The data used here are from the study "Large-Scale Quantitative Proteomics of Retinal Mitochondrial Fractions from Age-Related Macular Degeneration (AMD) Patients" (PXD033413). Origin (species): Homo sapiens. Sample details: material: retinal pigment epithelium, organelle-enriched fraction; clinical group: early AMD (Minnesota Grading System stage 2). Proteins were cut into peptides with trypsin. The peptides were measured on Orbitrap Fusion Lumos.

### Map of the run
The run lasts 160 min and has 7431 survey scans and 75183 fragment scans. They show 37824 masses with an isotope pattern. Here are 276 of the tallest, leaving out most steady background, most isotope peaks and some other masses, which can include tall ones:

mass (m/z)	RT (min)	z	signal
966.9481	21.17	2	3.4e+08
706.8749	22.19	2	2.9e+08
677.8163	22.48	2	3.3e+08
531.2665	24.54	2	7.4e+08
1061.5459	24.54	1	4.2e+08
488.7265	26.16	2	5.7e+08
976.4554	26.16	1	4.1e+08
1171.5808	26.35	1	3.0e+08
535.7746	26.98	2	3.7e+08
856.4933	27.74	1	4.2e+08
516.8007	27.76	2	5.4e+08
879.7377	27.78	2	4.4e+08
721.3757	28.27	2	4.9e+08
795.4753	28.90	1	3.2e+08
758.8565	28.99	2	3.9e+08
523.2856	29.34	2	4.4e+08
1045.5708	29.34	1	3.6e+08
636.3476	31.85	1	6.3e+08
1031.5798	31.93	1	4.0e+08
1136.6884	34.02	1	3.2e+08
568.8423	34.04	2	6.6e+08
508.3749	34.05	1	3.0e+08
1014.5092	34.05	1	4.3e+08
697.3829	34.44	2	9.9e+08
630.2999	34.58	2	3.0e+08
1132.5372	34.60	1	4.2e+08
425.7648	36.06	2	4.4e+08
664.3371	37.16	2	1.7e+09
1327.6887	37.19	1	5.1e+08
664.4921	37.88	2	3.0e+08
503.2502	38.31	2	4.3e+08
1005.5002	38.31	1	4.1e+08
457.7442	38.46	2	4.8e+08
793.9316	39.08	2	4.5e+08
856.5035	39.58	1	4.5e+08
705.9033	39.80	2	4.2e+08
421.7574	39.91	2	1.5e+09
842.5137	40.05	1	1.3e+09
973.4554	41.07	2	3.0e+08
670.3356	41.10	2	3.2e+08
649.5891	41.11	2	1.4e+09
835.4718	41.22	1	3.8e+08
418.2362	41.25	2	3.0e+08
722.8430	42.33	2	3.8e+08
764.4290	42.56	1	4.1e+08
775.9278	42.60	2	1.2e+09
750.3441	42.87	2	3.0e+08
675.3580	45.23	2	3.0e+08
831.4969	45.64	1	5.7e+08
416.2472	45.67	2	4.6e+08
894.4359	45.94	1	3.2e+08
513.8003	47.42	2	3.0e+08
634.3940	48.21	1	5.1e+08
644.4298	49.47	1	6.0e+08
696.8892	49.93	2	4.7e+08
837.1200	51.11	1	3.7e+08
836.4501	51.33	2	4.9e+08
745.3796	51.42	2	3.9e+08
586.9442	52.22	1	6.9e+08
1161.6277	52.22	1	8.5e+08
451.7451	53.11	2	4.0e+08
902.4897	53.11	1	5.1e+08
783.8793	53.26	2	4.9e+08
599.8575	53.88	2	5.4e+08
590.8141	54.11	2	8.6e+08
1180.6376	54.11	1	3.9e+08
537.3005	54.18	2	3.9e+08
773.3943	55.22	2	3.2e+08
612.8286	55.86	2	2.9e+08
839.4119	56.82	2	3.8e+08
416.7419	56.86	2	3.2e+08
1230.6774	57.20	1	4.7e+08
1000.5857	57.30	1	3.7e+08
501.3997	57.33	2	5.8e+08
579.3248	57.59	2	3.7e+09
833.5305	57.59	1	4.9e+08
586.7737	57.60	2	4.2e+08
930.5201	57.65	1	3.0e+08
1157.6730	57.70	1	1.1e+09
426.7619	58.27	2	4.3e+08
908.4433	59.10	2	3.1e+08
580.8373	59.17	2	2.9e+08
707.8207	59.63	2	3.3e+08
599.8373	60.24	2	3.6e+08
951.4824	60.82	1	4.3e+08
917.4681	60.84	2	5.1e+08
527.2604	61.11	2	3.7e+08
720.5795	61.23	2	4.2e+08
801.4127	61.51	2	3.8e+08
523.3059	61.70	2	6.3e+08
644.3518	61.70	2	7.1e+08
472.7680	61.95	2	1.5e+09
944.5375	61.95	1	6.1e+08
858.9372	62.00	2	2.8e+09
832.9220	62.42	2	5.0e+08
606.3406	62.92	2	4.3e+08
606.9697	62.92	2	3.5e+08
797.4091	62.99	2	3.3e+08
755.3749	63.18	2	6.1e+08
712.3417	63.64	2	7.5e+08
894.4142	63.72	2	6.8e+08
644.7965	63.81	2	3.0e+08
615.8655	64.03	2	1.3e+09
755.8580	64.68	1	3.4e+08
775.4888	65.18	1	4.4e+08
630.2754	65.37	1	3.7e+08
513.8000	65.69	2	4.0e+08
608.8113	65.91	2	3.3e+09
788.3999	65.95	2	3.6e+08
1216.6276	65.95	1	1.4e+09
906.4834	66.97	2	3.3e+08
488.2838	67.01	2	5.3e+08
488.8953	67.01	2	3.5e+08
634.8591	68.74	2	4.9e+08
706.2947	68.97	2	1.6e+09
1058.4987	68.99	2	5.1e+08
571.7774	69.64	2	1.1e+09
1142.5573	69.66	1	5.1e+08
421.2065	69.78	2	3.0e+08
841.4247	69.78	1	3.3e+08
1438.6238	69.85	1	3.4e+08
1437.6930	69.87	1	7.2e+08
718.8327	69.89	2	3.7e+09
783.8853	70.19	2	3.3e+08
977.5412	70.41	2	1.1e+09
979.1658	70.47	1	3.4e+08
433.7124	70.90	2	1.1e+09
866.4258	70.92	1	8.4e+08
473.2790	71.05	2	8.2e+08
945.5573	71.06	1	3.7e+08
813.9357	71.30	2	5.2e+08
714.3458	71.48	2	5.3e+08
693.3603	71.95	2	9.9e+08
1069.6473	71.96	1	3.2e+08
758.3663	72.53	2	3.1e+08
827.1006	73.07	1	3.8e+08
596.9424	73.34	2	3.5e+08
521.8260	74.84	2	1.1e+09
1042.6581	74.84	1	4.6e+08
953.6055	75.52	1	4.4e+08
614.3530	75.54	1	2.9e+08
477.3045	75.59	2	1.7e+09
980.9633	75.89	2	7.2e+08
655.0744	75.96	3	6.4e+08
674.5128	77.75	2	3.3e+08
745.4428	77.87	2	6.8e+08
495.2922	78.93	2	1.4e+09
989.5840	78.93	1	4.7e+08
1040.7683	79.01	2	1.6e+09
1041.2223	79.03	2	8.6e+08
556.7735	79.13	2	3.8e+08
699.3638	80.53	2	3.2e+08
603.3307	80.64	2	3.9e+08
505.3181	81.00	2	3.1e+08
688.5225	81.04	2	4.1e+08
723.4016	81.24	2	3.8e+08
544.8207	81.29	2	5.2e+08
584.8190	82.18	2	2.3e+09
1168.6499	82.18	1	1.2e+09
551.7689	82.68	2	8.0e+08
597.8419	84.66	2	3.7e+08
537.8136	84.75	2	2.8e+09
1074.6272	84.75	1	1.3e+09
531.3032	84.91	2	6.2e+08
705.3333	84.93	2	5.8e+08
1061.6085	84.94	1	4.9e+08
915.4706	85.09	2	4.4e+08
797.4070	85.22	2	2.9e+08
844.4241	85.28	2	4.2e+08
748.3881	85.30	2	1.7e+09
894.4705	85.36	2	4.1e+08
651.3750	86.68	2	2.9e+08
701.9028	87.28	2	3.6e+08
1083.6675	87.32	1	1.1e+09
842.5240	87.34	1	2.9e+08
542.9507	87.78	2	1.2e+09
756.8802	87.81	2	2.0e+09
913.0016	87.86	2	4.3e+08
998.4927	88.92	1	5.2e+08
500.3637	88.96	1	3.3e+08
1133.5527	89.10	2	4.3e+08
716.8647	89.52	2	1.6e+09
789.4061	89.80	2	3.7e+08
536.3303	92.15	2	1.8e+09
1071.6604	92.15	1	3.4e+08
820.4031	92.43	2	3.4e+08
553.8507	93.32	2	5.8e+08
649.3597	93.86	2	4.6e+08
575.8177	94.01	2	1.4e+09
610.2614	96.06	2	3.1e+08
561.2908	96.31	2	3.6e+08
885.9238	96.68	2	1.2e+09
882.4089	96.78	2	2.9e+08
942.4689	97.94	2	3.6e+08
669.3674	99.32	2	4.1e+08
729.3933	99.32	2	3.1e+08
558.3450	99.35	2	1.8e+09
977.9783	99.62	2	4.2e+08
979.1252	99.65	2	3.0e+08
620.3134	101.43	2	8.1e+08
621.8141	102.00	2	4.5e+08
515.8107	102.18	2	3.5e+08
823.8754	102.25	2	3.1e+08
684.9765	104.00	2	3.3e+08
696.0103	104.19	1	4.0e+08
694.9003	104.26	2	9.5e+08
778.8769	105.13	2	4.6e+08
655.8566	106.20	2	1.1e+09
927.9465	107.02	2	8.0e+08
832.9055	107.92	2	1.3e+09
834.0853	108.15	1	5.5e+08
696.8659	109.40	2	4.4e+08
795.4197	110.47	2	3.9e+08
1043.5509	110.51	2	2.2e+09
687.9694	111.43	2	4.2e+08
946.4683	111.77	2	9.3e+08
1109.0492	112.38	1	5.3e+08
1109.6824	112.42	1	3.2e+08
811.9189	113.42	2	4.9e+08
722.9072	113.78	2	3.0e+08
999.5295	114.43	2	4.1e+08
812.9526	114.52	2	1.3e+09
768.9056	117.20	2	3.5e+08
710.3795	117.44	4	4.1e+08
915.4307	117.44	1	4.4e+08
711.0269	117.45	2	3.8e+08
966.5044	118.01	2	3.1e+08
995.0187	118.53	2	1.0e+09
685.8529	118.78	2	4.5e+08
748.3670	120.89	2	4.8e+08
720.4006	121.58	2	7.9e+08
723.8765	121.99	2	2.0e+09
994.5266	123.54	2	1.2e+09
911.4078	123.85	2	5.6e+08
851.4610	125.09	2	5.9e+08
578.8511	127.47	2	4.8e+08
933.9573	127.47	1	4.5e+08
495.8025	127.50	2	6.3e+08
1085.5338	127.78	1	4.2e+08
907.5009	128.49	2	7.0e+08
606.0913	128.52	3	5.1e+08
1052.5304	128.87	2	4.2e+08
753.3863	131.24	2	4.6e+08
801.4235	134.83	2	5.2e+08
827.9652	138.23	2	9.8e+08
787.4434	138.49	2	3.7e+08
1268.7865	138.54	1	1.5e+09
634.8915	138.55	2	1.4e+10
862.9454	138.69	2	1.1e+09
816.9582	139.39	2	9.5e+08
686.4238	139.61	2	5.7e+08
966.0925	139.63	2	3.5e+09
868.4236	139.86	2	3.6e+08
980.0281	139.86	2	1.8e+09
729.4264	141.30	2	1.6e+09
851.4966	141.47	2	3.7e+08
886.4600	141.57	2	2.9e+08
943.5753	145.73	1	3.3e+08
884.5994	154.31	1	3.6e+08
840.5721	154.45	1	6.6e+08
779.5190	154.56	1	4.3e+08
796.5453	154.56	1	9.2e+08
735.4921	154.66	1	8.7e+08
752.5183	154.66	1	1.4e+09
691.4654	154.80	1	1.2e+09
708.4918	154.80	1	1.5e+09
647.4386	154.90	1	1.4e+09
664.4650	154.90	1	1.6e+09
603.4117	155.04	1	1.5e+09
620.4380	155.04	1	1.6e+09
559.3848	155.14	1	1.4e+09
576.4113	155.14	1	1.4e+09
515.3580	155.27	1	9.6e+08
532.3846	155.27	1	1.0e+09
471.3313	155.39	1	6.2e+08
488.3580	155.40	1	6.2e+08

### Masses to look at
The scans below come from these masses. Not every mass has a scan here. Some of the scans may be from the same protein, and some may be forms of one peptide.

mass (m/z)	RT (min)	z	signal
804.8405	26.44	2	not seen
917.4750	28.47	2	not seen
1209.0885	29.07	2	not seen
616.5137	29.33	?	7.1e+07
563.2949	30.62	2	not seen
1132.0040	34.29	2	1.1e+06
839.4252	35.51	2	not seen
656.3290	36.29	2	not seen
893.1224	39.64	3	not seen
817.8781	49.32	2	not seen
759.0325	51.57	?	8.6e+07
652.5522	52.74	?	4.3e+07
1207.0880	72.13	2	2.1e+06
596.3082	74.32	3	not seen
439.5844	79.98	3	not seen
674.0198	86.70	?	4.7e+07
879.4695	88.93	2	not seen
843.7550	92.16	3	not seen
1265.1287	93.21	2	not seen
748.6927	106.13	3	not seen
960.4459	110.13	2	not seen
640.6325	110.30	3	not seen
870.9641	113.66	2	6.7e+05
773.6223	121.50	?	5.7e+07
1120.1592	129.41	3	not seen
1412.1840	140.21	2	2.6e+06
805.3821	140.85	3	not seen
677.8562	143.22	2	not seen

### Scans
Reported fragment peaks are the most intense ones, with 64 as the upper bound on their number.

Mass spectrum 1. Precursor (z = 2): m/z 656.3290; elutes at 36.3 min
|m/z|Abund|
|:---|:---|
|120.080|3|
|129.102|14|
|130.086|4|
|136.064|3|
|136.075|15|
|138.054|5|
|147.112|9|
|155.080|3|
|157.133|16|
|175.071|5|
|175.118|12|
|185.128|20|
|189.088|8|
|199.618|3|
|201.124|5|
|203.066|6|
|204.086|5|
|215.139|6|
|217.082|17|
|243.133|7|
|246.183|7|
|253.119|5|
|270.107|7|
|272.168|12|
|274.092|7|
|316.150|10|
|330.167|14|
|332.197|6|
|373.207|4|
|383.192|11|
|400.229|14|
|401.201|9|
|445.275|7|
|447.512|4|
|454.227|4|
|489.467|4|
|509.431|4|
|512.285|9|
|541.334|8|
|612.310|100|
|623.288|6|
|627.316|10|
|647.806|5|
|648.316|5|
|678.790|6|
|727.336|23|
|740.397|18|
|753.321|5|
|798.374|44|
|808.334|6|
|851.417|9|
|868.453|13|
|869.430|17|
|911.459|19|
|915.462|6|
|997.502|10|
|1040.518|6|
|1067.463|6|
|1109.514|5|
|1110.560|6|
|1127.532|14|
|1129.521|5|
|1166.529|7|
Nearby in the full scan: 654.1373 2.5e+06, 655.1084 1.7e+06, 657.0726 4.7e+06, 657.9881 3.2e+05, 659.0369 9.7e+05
What each peak is: 175.118: y1; 272.168: y2; 400.229: y3; 612.310: y5; 727.336: y6; 798.374: y7; 911.459: y8; 1127.532: y10; 185.128: b2; 401.201: b4; 1109.514: y10-18; 383.192: b4-18; 157.133: a2; 373.207: a4; 189.088: int. SE-28; 215.139: int. EL-28; 217.082: int. SE; 243.133: int. EL; 330.167: int. SEL
Interpretation: LASELADPDQPR (prob. 99%)
From: Sodium-dependent phosphate transporter 2 (SLC20A2, Q08357)
Likely also present: SDLEQLDHEVK (2+), giving 147.112: y1; 203.066: b2; 246.183: y2; 316.150: b3; 512.285: y4; 740.397: y6; 868.453: y7; 1067.463: b9; 1166.529: b10

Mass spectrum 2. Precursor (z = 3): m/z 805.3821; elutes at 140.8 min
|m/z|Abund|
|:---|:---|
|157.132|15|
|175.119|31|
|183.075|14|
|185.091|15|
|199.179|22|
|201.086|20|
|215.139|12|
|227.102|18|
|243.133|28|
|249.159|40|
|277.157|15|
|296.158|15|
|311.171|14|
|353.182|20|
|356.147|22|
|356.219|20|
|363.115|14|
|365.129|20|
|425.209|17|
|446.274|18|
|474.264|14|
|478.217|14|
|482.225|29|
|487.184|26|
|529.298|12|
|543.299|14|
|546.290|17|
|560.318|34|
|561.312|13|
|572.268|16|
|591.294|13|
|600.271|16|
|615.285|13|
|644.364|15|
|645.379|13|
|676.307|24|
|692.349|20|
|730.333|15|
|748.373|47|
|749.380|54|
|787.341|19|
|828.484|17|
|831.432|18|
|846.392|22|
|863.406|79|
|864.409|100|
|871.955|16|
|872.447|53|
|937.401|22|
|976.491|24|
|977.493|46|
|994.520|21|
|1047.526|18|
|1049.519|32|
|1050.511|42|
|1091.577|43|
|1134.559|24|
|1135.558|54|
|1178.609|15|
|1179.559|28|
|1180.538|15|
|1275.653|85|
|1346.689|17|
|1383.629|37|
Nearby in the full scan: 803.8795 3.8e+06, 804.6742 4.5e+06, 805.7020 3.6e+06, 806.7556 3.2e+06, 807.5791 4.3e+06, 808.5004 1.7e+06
What each peak is: 994.520: y9; 1091.577: y10; 546.290: y10^2+; 1178.609: y11; 1275.653: y12; 1346.689: y13; 365.129: b3; 478.217: b4; 591.294: b5; 937.401: b7; 976.491: y9-18; 977.493: y9-17; 353.182: int. APSP; 356.219: int. ELL; 363.115: int. C[Carbamidomethyl]MA
Interpretation: C[Carbamidomethyl]GFLLWC[Carbamidomethyl]MAPSPSNGAELLYK (prob. 90%)
From: Receptor expression-enhancing protein 5 (REEP5, Q00765)

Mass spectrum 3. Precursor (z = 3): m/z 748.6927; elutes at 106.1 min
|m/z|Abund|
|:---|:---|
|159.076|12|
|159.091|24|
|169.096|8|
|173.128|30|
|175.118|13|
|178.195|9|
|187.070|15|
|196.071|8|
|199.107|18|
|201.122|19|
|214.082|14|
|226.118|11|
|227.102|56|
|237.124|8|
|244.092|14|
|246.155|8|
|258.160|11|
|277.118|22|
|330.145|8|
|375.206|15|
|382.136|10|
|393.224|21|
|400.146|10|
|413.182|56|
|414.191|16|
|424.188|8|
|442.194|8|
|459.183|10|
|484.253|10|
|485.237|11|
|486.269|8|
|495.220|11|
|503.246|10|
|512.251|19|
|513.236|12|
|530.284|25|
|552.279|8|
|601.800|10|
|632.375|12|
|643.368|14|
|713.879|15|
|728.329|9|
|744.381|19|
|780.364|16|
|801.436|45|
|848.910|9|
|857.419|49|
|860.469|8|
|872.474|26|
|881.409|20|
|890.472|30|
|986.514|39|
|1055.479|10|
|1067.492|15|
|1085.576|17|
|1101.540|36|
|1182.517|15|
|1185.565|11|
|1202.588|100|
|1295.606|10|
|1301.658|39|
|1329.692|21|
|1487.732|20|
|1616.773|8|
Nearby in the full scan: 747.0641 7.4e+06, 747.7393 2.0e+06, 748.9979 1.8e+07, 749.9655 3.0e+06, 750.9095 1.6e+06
What each peak is: 175.118: y1; 246.155: y2; 393.224: y3; 530.284: y4; 643.368: y5; 801.436: y7; 872.474: y8; 986.514: y9; 1101.540: y10; 1202.588: y11; 601.800: y11^2+; 1301.658: y12; 1487.732: y13; 744.381: y13^2+; 1616.773: y14; 857.419: y15^2+; 187.070: b2; 244.092: b3; 1185.565: y11-17; 848.910: y15-17^2+; 400.146: b5-18; 513.236: b6-18; 159.076: a2; 173.128: int. SL-28; 199.107: int. PE-28; 201.122: int. SL; 227.102: int. PE; 413.182: int. PEW; 512.251: int. PEWV; 159.091: Imm-W
Interpretation: ADGSSLPEWVTDNAGTLHFAR (prob. 99%)
From: Inactive tyrosine-protein kinase 7 (PTK7, Q13308)
Likely also present: APPFPQPQFIPMK (2+), giving 169.096: b2; 375.206: y3; 860.469: y7; 1085.576: y9; 1329.692: y11

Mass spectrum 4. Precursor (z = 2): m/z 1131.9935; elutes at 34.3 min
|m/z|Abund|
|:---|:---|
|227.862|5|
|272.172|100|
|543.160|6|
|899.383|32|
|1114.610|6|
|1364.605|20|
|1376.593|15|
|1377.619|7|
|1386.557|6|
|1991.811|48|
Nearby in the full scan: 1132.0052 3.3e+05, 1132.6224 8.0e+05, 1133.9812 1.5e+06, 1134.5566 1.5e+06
What each peak is: 272.172: y2; 1364.605: y14; 899.383: b9; 1376.593: b14; 1991.811: b21
Interpretation: [Acetyl]-AEGAAGREDPAPPDAAGGEDDPR (prob. 60%)
From: Inactive phospholipase C-like protein 1 (PLCL1, Q15111), if the peptide is right

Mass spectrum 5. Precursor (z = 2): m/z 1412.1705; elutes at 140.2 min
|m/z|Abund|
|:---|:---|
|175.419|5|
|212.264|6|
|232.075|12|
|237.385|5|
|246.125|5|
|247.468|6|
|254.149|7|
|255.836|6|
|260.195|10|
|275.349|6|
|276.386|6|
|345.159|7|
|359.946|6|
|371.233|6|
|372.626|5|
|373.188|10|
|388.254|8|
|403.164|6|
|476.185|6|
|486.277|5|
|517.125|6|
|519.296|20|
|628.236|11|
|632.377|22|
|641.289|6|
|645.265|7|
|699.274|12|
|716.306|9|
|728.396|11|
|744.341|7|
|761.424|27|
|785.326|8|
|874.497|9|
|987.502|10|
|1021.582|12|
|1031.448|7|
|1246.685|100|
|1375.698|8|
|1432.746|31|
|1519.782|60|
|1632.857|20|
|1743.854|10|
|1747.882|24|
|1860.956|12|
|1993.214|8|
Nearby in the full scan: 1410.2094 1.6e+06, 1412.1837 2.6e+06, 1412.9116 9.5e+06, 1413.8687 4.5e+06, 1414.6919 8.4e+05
What each peak is: 260.195: y2; 388.254: y3; 519.296: y4; 632.377: y5; 761.424: y6; 874.497: y7; 1021.582: y8; 1246.685: y10; 1432.746: y12; 1519.782: y13; 1632.857: y14; 1747.882: y15; 1860.956: y16; 232.075: b2; 345.159: b3; 645.265: b6; 716.306: b7; 371.233: y3-17; 628.236: b6-17; 699.274: b7-17; 785.326: b8-18; 373.188: int. PQF; 403.164: int. C[Carbamidomethyl]IE; 486.277: int. LMQL; 728.396: int. PQFLEL
Interpretation: AC[Carbamidomethyl]IENGASC[Carbamidomethyl]IDISGEPQFLELMQLK (prob. 99%)
From: Saccharopine dehydrogenase-like oxidoreductase (SCCPDH, Q8NBX0)

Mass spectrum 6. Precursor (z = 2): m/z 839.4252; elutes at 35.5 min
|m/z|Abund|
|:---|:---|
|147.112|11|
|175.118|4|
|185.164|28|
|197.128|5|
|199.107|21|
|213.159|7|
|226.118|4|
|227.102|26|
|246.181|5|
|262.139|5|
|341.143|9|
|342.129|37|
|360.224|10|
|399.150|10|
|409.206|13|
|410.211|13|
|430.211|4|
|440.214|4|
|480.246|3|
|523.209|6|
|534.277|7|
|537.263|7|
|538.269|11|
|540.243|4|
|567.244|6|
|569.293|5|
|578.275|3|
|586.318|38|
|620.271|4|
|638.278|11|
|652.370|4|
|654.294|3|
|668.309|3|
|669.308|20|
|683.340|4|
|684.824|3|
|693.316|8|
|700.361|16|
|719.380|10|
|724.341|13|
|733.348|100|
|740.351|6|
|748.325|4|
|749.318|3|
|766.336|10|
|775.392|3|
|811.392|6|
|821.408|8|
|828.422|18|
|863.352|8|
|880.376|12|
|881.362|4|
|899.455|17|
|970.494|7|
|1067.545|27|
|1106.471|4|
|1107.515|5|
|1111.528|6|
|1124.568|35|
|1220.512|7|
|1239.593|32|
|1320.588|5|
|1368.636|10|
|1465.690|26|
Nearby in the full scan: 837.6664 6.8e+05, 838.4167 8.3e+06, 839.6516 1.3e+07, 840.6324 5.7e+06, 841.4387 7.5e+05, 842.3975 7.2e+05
What each peak is: 147.112: y1; 246.181: y2; 360.224: y3; 586.318: y5; 700.361: y6; 828.422: y7; 899.455: y8; 970.494: y9; 1067.545: y10; 534.277: y10^2+; 1124.568: y11; 1239.593: y12; 1368.636: y13; 684.824: y13^2+; 1465.690: y14; 733.348: y14^2+; 213.159: b2; 569.293: y5-17; 683.340: y6-17; 811.392: y7-17; 724.341: y14-18^2+; 185.164: a2; 199.107: int. PE-28; 226.118: int. GPA; 227.102: int. PE; 341.143: int. NPE; 342.129: int. PED; 399.150: int. PEDG; 440.214: int. PENV; 567.244: int. PEDGPA
Interpretation: VIPEDGPAAQNPENVK (prob. 99%)
From: 2-oxoglutarate dehydrogenase complex component E1 (OGDH, Q02218)

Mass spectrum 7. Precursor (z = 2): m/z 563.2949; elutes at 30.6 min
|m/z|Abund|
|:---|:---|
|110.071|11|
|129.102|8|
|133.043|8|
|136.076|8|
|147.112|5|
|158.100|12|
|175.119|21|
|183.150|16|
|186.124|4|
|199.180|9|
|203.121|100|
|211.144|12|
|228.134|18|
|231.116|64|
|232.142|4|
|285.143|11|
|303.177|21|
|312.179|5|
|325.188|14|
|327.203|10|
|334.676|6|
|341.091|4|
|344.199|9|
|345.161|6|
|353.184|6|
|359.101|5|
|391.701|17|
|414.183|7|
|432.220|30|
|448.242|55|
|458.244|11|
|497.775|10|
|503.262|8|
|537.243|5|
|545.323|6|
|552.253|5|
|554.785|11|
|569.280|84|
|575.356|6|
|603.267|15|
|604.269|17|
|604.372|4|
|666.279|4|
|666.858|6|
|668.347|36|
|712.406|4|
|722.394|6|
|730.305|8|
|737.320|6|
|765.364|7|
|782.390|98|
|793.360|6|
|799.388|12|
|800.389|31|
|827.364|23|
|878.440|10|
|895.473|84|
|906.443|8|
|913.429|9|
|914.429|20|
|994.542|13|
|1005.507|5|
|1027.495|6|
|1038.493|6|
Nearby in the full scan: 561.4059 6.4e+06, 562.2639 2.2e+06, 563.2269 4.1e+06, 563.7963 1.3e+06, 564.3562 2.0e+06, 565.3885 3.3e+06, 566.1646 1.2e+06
What each peak is: 175.119: y1; 232.142: y2; 303.177: y3; 432.220: y4; 569.280: y5; 285.143: y5^2+; 668.347: y6; 334.676: y6^2+; 782.390: y7; 391.701: y7^2+; 895.473: y8; 448.242: y8^2+; 994.542: y9; 497.775: y9^2+; 231.116: b2; 344.199: b3; 458.244: b4; 552.253: y5-17; 765.364: y7-17; 878.440: y8-17; 203.121: a2; 554.785: precursor-17^2+; 228.134: int. IN; 327.203: int. VIN; 110.071: Imm-H
Interpretation: MVINVHEAGR (prob. 99%)
From: Hepatocyte growth factor receptor (MET, P08581)

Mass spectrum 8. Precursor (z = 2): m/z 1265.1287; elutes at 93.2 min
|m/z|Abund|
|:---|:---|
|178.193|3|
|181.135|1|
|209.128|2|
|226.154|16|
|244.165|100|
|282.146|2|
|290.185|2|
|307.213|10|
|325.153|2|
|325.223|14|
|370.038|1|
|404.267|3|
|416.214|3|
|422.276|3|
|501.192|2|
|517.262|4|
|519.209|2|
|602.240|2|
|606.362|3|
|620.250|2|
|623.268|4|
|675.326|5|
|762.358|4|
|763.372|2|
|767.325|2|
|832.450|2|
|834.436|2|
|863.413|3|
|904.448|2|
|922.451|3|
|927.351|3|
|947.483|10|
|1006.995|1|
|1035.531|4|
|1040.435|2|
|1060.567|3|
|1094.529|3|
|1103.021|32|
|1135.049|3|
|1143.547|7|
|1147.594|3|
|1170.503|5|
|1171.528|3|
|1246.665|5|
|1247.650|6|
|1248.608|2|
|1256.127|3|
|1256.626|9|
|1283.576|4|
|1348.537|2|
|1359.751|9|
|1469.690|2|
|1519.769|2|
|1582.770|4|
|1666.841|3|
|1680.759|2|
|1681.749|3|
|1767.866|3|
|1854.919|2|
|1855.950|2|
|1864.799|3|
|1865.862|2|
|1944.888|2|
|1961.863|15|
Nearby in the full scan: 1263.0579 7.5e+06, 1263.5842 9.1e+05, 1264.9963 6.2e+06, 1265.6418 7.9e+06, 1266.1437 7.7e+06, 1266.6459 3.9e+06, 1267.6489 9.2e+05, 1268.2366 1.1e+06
What each peak is: 244.165: y2; 416.214: y4; 517.262: y5; 675.326: y7; 762.358: y8; 863.413: y9; 1170.503: y11; 1283.576: y12; 1469.690: y14; 1582.770: y15; 1103.021: y21^2+; 226.154: b2; 325.223: b3; 422.276: b4; 606.362: b6; 832.450: b8; 947.483: b9; 1060.567: b10; 1147.594: b11; 1246.665: b12; 1359.751: b13; 1519.769: b14; 1666.841: b15; 1767.866: b16; 1854.919: b17; 1006.995: b19^2+; 1143.547: b22^2+; 1680.759: y16-17; 209.128: b2-17; 307.213: b3-18; 404.267: b4-18; 1135.049: b22-17^2+; 1256.127: precursor-18^2+; 1256.626: precursor-17^2+; 282.146: int. PPS; 623.268: int. PPSPED; 1681.749: y16-17 13C
Interpretation: KPVPPSPEDLSVIC[Carbamidomethyl]FTSGTTGDPK (prob. 98%)
From: Long-chain-fatty-acid--CoA ligase 5 (ACSL5, Q9ULC5)

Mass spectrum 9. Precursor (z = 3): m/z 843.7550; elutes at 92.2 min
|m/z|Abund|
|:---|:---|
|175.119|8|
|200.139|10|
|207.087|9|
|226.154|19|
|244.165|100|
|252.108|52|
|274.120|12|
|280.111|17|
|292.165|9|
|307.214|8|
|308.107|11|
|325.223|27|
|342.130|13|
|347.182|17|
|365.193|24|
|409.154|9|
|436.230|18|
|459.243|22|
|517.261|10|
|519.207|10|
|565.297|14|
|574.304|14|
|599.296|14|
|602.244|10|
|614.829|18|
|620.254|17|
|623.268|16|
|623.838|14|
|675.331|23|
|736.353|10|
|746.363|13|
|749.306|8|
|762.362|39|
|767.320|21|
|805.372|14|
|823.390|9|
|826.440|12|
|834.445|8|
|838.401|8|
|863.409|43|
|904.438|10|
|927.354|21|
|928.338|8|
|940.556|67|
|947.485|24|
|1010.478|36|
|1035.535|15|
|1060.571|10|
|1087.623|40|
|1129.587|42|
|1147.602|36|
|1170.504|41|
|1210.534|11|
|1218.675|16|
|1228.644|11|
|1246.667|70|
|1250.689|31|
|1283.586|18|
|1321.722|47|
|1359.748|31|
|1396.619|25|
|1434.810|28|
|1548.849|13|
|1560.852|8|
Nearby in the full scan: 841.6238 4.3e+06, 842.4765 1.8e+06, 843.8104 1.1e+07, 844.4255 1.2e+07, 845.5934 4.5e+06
The same neutral mass as scan 8, in a different charge state. The peaks in common include that scan's b13, y2, y5, y7, y8, y9, y11 and y12.
What each peak is: 244.165: y2; 517.261: y5; 675.331: y7; 762.362: y8; 863.409: y9; 1010.478: y10; 1170.504: y11; 1283.586: y12; 226.154: b2; 325.223: b3; 947.485: b9; 1060.571: b10; 1147.602: b11; 574.304: b11^2+; 1246.667: b12; 623.838: b12^2+; 1359.748: b13; 307.214: b3-18; 1129.587: b11-18; 565.297: b11-18^2+; 1228.644: b12-18; 614.829: b12-18^2+; 1218.675: a12; 274.120: int. IC[Carbamidomethyl]; 280.111: int. C[Carbamidomethyl]F-28; 308.107: int. C[Carbamidomethyl]F; 342.130: int. PED; 409.154: int. C[Carbamidomethyl]FT; 623.268: int. PPSPED
Interpretation: KPVPPSPEDLSVIC[Carbamidomethyl]FTSGTTGDPK (prob. 99%)
From: Long-chain-fatty-acid--CoA ligase 5 (ACSL5, Q9ULC5)
Likely also present: HNIAYFPQIVSVAAR (2+), giving 175.119: y1; 252.108: b2; 365.193: b3; 436.230: b4; 599.296: b5; 746.363: b6; 940.556: y9; 1087.623: y10; 1250.689: y11; 1321.722: y12; 1434.810: y13; 1548.849: y14

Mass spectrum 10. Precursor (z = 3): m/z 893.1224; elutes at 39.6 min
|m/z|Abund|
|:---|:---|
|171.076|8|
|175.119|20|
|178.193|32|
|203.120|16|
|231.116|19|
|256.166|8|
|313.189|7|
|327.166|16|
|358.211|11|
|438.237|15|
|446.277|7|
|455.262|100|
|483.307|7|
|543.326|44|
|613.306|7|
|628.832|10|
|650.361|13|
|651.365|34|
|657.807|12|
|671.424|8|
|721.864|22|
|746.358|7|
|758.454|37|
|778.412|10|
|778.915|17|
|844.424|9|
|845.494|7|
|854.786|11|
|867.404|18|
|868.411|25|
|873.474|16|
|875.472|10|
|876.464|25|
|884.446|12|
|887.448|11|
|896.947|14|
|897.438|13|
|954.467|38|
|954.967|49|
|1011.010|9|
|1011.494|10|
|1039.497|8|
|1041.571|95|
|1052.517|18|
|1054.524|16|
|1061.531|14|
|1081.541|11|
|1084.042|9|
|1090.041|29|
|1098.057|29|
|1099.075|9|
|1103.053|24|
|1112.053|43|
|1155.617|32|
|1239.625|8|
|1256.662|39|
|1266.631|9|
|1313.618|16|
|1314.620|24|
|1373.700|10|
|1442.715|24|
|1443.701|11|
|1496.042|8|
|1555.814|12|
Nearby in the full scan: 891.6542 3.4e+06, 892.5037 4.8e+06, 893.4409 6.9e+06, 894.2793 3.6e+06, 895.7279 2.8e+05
What each peak is: 358.211: y3; 455.262: y4; 854.786: y25^3+; 868.411: b8; 1081.541: b10; 896.947: b18^2+; 954.467: b19^2+; 1011.010: b20^2+; 1061.531: b21^2+; 1112.053: b22^2+; 438.237: y4-17; 1039.497: y10-17; 1052.517: b21-18^2+; 1103.053: b22-18^2+; 887.448: precursor-17^3+; 954.967: b19^2+ 13C
Interpretation: DGIARPEEGRPVVSGTGNDITTPPNK (prob. 90%)
From: Isoform 3 of Microtubule-associated protein 4 (MAP4, P27816-3)
Likely also present: VMLGETNPADSKPGTIR (2+), giving 175.119: y1; 231.116: b2; 543.326: y5; 671.424: y6; 758.454: y7; 1041.571: y10; 1155.617: y11; 1256.662: y12; 1555.814: y15

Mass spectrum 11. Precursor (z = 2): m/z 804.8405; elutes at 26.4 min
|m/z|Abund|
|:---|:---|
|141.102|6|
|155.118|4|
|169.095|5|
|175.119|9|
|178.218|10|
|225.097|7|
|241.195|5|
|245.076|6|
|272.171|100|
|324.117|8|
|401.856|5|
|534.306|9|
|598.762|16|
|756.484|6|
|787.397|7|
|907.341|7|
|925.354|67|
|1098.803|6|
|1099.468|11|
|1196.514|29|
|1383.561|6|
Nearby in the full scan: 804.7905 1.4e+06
What each peak is: 175.119: y1; 272.171: y2; 1099.468: y11; 1196.514: y12; 598.762: y12^2+; 245.076: b2; 324.117: b3-18; 141.102: int. PA-28; 169.095: int. PA
Interpretation: EDPAPPDAAGGEDDPR (prob. 90%)
From: Inactive phospholipase C-like protein 1 (PLCL1, Q15111)

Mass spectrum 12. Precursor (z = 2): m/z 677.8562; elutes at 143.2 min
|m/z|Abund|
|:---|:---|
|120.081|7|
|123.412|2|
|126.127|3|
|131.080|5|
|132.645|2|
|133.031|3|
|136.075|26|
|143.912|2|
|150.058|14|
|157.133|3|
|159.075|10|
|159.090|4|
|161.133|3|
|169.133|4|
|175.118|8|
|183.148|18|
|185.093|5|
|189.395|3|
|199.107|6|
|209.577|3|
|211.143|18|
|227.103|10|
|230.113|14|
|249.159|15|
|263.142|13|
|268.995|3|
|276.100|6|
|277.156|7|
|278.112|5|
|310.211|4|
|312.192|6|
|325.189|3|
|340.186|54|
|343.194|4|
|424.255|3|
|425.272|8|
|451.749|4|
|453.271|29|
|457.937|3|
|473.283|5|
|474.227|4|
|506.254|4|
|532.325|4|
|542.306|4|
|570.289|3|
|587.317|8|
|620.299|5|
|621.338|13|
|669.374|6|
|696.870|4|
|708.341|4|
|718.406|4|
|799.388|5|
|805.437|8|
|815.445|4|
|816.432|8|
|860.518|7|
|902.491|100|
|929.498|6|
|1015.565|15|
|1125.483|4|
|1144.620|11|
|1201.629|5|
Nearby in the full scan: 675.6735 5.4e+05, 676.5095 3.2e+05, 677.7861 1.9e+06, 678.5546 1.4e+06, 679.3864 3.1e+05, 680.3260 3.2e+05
What each peak is: 150.058: y1; 263.142: y2; 159.075: b2; 230.113: b3; 343.194: b4; 506.254: b5; 620.299: b6; 816.432: b8; 929.498: b9; 325.189: b4-18; 799.388: b8-17; 131.080: a2; 310.211: int. PVI; 424.255: int. NPVI; 136.075: Imm-Y
Interpretation: SAAIYNPVIYIM (prob. 99%)
From: Rhodopsin (RHO, P08100)

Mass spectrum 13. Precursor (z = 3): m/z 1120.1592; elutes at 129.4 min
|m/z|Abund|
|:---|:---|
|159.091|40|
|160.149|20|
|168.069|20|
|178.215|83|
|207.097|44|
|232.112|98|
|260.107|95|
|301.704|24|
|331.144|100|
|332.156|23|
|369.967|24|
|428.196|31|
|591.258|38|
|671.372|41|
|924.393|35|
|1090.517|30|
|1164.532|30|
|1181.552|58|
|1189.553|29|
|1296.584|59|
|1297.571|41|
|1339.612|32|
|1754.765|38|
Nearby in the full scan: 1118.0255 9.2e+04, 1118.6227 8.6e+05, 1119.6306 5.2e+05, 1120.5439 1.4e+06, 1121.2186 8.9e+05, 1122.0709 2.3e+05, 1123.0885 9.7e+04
What each peak is: 207.097: y2; 1181.552: y10; 1296.584: y11; 1754.765: y15; 260.107: b2; 331.144: b3; 428.196: b4; 591.258: b5; 1164.532: y10-17; 232.112: a2; 671.372: int. PYPSLL; 159.091: Imm-W
Interpretation: C[Carbamidomethyl]VAPYPSLLSSEDNADDEVDTRPASFWETS (prob. 90%)
From: Hepatocyte growth factor receptor (MET, P08581)

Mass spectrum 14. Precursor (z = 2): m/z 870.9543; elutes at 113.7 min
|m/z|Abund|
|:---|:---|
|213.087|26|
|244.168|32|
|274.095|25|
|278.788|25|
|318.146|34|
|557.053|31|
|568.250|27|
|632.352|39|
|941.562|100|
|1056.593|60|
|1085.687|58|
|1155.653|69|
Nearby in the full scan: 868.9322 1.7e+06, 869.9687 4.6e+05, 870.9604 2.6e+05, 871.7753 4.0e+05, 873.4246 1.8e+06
What each peak is: 244.168: y2; 632.352: y6; 941.562: y9; 1056.593: y10; 1155.653: y11; 318.146: b3-18; 568.250: b5-18; 213.087: int. DP
Interpretation: STFSYVDPVITSISPK (prob. 90%)
From: Hepatocyte growth factor receptor (MET, P08581)

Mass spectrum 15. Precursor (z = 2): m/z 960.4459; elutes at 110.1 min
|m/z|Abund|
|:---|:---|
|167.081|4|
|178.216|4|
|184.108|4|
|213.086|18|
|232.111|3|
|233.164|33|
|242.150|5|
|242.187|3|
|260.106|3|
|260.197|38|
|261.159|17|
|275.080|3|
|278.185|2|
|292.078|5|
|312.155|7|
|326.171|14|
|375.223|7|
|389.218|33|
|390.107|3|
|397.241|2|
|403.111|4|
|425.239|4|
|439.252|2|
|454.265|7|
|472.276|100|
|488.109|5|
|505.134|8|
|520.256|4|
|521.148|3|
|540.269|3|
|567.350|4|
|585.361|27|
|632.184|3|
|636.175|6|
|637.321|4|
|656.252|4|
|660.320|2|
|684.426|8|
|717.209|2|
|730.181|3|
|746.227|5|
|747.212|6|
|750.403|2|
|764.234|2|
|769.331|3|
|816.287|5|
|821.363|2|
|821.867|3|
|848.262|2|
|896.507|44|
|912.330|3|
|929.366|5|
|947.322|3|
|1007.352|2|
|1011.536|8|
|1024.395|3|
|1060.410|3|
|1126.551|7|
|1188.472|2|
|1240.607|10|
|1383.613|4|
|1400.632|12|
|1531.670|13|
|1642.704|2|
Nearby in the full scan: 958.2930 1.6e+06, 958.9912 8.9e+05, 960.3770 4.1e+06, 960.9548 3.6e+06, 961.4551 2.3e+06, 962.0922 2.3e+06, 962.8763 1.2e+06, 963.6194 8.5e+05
What each peak is: 260.197: y2; 375.223: y3; 472.276: y4; 585.361: y5; 684.426: y6; 896.507: y8; 1011.536: y9; 1126.551: y10; 1240.607: y11; 1400.632: y12; 1531.670: y13; 261.159: b2; 389.218: b3; 520.256: b4; 1024.395: b8; 242.187: y2-18; 454.265: y4-18; 567.350: y5-18; 1383.613: y12-17; 821.363: y14-18^2+; 1007.352: b8-17; 233.164: a2; 213.086: int. DP; 232.111: int. QM-28; 242.150: int. LQ; 260.106: int. QM; 275.080: int. C[Carbamidomethyl]N; 292.078: int. MC[Carbamidomethyl]; 312.155: int. PDV; 326.171: int. LPD; 390.107: int. C[Carbamidomethyl]ND; 425.239: int. PDVL; 439.252: int. LPDL; 505.134: int. C[Carbamidomethyl]NDD; 521.148: int. MC[Carbamidomethyl]ND; 637.321: int. PDVLPD; 821.867: y14-18^2+ 13C
Interpretation: FLQMC[Carbamidomethyl]NDDPDVLPDLK (prob. 99%)
From: 2-oxoglutarate dehydrogenase complex component E1 (OGDH, Q02218)

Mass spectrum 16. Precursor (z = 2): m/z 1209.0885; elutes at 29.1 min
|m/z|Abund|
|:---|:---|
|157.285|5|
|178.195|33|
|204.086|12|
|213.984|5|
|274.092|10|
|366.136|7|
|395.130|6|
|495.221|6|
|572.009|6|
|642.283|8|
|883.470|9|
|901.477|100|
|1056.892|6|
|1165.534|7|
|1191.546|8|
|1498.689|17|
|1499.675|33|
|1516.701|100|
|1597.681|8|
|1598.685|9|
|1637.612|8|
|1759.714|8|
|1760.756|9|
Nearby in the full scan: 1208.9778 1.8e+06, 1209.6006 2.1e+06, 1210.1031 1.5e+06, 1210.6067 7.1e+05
What each peak is: 901.477: y8; 1516.701: b13; 883.470: y8-18; 1498.689: b13-18; 1499.675: b13-17
Interpretation: [Gln->pyro-Glu]-QPHRPIERADAM[Oxidation]DTSDRPGLR (prob. 60%)
From: 3',5'-cyclic-AMP phosphodiesterase 4A (PDE4A, P27815), if the peptide is right

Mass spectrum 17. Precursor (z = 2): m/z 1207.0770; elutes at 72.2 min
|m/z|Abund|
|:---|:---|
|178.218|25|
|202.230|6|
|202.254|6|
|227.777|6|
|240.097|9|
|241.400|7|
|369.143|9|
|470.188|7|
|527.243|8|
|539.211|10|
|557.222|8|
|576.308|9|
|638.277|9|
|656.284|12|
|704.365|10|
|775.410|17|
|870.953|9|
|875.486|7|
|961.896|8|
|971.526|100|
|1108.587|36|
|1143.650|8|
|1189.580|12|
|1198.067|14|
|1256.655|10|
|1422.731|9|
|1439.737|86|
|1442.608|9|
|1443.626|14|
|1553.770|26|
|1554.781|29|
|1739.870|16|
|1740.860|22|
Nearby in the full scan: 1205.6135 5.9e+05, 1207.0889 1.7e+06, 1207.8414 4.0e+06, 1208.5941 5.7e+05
What each peak is: 576.308: y6; 704.365: y7; 775.410: y8; 971.526: y10; 1108.587: y11; 1439.737: y14; 1553.770: y15; 1739.870: y16; 1442.608: b12; 1422.731: y14-17; 240.097: b2-18; 369.143: b3-18; 470.188: b4-18; 557.222: b5-18; 656.284: b6-18; 1198.067: precursor-18^2+; 1554.781: y15 13C; 1740.860: y16 13C
Interpretation: EQETSVWNPSFHPVAQGSLGSR (prob. 90%)
From: Isoform 3 of Microtubule-associated protein 4 (MAP4, P27816-3)

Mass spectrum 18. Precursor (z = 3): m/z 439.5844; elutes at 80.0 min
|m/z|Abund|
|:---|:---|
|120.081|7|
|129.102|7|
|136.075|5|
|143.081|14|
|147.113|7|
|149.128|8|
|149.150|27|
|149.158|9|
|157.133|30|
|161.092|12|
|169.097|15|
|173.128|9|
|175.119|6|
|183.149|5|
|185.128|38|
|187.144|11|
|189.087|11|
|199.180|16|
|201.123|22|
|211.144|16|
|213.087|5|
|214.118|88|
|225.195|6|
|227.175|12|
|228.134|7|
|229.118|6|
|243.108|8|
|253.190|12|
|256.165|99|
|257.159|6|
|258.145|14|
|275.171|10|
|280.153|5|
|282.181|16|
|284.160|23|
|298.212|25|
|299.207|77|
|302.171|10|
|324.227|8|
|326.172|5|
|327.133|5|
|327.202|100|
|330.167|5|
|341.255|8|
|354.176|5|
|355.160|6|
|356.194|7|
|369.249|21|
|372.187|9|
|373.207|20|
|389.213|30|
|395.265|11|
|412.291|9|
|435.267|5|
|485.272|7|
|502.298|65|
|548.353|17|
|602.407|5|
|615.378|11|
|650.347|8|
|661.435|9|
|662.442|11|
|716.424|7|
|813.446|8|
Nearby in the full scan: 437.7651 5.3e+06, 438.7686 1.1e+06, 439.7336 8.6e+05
What each peak is: 147.113: y1; 275.171: y2; 389.213: y3; 502.298: y4; 615.378: y5; 716.424: y6; 189.087: b2; 302.171: b3; 373.207: b4; 129.102: y1-18; 257.159: y2-18; 258.145: y2-17; 372.187: y3-17; 485.272: y4-17; 813.446: y7-18; 284.160: b3-18; 161.092: a2; 298.212: int. IAI; 330.167: int. IDT; 356.194: int. INQ
Interpretation: TSIAIDTIINQK (prob. 99%)
From: ATP synthase F(1) complex subunit alpha, mitochondrial (ATP5F1A, P25705)

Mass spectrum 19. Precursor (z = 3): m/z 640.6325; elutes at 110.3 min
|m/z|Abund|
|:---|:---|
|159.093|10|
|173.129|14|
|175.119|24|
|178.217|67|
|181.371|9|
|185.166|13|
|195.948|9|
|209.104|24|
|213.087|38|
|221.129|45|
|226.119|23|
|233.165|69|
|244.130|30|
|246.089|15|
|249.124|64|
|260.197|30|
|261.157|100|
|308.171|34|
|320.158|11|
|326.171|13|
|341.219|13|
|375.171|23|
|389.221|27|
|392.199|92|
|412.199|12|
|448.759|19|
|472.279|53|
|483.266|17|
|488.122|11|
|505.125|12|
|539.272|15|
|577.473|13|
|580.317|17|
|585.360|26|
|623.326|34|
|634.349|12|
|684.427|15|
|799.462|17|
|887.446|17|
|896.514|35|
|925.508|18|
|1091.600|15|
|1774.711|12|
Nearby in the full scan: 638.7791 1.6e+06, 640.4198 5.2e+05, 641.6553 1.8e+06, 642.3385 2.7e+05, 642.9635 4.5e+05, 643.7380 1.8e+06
Same neutral mass as scan 15, in a different charge state and at about the same time. Shared peaks include scan 15's b2, b3, y2, y4, y5, y6 and y8.
What each peak is: 260.197: y2; 472.279: y4; 585.360: y5; 684.427: y6; 799.462: y7; 896.514: y8; 448.759: y8^2+; 261.157: b2; 389.221: b3; 233.165: a2; 326.171: int. LPD
Interpretation: FLQMC[Carbamidomethyl]NDDPDVLPDLK (prob. 99%)
From: 2-oxoglutarate dehydrogenase complex component E1 (OGDH, Q02218)

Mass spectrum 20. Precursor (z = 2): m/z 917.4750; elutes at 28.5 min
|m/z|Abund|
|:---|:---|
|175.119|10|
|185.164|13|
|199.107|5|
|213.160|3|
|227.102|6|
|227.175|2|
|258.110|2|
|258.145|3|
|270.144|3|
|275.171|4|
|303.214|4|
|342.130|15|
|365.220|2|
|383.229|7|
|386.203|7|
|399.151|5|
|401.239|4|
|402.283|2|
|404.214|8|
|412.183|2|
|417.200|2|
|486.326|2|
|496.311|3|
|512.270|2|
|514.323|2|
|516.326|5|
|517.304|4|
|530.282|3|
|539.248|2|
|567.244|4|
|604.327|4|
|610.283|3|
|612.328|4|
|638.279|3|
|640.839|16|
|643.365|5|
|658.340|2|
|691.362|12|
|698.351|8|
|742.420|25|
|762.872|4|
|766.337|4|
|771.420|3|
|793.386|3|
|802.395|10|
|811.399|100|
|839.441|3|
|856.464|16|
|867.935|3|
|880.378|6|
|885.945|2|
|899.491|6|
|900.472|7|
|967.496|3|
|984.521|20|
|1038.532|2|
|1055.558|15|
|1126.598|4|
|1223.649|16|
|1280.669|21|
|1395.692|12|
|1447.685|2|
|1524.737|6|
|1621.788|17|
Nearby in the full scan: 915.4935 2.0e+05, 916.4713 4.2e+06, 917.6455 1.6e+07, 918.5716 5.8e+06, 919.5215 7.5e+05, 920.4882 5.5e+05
Compared with scan 6, the neutral mass is about 156.10 Da heavier. Recurring here: scan 6's b2. Shifted by that mass: scan 6's y1 to 303.214 (y2 here), y2 to 402.283 (y3 here), y3 to 516.326 (y4 here), y5 to 742.420 (y6 here), y6 to 856.464 (y7 here).
What each peak is: 175.119: y1; 303.214: y2; 402.283: y3; 516.326: y4; 742.420: y6; 856.464: y7; 984.521: y8; 1055.558: y9; 1126.598: y10; 1223.649: y11; 612.328: y11^2+; 1280.669: y12; 640.839: y12^2+; 1395.692: y13; 698.351: y13^2+; 1524.737: y14; 762.872: y14^2+; 1621.788: y15; 811.399: y15^2+; 867.935: y16^2+; 213.160: b2; 839.441: y7-17; 967.496: y8-17; 1038.532: y9-17; 802.395: y15-18^2+; 185.164: a2; 199.107: int. PE-28; 227.102: int. PE; 342.130: int. PED; 399.151: int. PEDG; 567.244: int. PEDGPA
Interpretation: VIPEDGPAAQNPENVKR (prob. 99%)
From: 2-oxoglutarate dehydrogenase complex component E1 (OGDH, Q02218)

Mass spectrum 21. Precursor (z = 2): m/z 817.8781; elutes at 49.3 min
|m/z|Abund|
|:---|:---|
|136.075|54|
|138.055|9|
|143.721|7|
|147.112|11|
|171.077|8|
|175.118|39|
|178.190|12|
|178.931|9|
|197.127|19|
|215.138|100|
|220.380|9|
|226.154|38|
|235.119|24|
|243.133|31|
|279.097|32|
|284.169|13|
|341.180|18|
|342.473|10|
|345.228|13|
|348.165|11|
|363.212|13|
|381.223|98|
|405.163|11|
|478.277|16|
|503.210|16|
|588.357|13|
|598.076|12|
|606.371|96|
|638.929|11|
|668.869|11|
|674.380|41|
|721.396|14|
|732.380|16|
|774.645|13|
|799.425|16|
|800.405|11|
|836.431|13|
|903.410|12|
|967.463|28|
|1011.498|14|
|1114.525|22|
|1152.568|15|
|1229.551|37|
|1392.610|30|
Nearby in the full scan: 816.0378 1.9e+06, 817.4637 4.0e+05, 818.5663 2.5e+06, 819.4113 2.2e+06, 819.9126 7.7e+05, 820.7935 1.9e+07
What each peak is: 147.112: y1; 284.169: y2; 381.223: y3; 606.371: y5; 721.396: y6; 836.431: y7; 967.463: y8; 1114.525: y9; 1229.551: y10; 1392.610: y11; 243.133: b2; 363.212: y3-18; 503.210: b4-18; 215.138: a2; 226.154: int. PK; 235.119: int. PH; 279.097: int. YD; 341.180: int. DPK; 136.075: Imm-Y
Interpretation: EIYDFMDDPKPHK (prob. 99%)
From: Phosphatidylserine synthase 2 (PTDSS2, Q9BVG9)

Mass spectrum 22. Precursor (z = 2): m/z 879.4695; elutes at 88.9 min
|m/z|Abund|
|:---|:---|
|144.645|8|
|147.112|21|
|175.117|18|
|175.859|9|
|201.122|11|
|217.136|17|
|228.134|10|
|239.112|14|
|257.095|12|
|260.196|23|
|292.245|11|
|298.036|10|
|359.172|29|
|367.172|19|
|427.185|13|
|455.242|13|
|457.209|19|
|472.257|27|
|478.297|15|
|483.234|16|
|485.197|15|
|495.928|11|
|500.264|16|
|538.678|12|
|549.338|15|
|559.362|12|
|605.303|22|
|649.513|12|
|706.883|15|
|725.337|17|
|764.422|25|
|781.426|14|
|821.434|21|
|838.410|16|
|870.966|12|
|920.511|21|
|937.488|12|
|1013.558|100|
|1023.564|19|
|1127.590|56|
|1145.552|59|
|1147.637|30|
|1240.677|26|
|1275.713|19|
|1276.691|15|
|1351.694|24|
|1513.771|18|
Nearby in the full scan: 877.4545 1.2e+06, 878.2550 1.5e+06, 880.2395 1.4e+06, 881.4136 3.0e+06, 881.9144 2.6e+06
What each peak is: 147.112: y1; 260.196: y2; 478.297: y4; 549.338: y5; 920.511: y9; 1147.637: y11; 1275.713: y12; 706.883: y13^2+; 483.234: b4; 725.337: b6; 838.410: b7; 937.488: b8; 605.303: b11^2+; 1351.694: b13; 217.136: a2; 455.242: a4; 870.966: precursor-17^2+; 367.172: int. THQ
Interpretation: MITHQNIVSNAAAFLK (prob. 99%)
From: Long-chain-fatty-acid--CoA ligase 5 (ACSL5, Q9ULC5)

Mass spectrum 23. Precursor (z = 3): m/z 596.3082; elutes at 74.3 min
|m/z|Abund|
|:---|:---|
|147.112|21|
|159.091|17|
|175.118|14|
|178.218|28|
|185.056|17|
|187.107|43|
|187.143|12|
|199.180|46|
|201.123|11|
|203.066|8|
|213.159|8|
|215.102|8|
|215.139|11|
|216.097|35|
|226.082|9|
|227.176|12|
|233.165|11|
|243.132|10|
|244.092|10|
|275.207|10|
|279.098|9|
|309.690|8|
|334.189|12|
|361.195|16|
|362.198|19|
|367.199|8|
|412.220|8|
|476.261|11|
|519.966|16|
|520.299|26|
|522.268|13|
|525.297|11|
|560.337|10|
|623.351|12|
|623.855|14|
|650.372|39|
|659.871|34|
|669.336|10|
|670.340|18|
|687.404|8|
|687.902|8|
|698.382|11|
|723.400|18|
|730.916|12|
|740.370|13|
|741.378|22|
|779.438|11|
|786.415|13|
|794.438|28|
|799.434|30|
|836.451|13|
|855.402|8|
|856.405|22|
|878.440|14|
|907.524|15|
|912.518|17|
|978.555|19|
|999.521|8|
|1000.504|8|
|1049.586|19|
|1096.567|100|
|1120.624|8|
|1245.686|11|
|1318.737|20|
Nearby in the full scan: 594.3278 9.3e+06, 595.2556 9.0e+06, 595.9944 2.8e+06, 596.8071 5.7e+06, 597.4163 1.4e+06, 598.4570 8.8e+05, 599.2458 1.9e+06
What each peak is: 175.118: y1; 650.372: y5; 836.451: y6; 999.521: y7; 1096.567: y8; 786.415: y13^2+; 216.097: b2; 476.261: int. PQHL; 159.091: Imm-W
Interpretation: TNAGPLHPYWPQHLR (prob. 90%)
From: 3-beta-hydroxysteroid-Delta(8),Delta(7)-isomerase (EBP, Q15125)

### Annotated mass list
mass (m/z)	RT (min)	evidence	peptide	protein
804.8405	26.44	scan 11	EDPAPPDAAGGEDDPR	PLCL1
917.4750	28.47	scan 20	VIPEDGPAAQNPENVKR	OGDH
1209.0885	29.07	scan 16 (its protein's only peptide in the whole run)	[Gln->pyro-Glu]-QPHRPIERADAM[Oxidation]DTSDRPGLR (uncertain)	PDE4A, if the peptide is right (rests on one peptide)
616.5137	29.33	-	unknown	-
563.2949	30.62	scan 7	MVINVHEAGR	MET
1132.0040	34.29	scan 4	[Acetyl]-AEGAAGREDPAPPDAAGGEDDPR (uncertain)	PLCL1, if the peptide is right
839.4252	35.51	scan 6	VIPEDGPAAQNPENVK	OGDH
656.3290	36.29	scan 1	LASELADPDQPR	SLC20A2
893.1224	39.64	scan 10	DGIARPEEGRPVVSGTGNDITTPPNK	MAP4
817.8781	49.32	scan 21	EIYDFMDDPKPHK	PTDSS2
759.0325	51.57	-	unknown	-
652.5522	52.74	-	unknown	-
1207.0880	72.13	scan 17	EQETSVWNPSFHPVAQGSLGSR	MAP4
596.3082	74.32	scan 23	TNAGPLHPYWPQHLR	EBP
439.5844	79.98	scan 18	TSIAIDTIINQK	ATP5F1A
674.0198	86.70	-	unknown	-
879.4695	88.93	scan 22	MITHQNIVSNAAAFLK	ACSL5
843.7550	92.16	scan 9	KPVPPSPEDLSVIC[Carbamidomethyl]FTSGTTGDPK	ACSL5
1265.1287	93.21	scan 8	KPVPPSPEDLSVIC[Carbamidomethyl]FTSGTTGDPK	ACSL5
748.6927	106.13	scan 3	ADGSSLPEWVTDNAGTLHFAR	PTK7
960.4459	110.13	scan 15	FLQMC[Carbamidomethyl]NDDPDVLPDLK	OGDH
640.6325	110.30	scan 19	FLQMC[Carbamidomethyl]NDDPDVLPDLK	OGDH
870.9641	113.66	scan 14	STFSYVDPVITSISPK	MET
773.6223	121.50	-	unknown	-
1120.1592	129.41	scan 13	C[Carbamidomethyl]VAPYPSLLSSEDNADDEVDTRPASFWETS	MET
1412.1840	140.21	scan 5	AC[Carbamidomethyl]IENGASC[Carbamidomethyl]IDISGEPQFLELMQLK	SCCPDH
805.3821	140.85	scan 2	C[Carbamidomethyl]GFLLWC[Carbamidomethyl]MAPSPSNGAELLYK	REEP5
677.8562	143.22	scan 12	SAAIYNPVIYIM	RHO

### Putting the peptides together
- Scans 6, 15, 19 and 20: 3 peptides of 2-oxoglutarate dehydrogenase complex component E1 (OGDH, Q02218). These scans cover residues 798-813 and 884-900 of its 1023 residues.
- Scans 7, 13 and 14: 3 peptides of Hepatocyte growth factor receptor (MET, P08581). These scans cover residues 650-665, 775-784 and 1361-1390 of its 1390 residues.
- Scans 8, 9 and 22: 2 peptides of Long-chain-fatty-acid--CoA ligase 5 (ACSL5, Q9ULC5). These scans cover residues 246-269 and 272-287 of its 683 residues.
- Scans 10 and 17: 2 peptides of Isoform 3 of Microtubule-associated protein 4 (MAP4, P27816-3). These scans cover residues 178-199 and 489-514 of its 539 residues.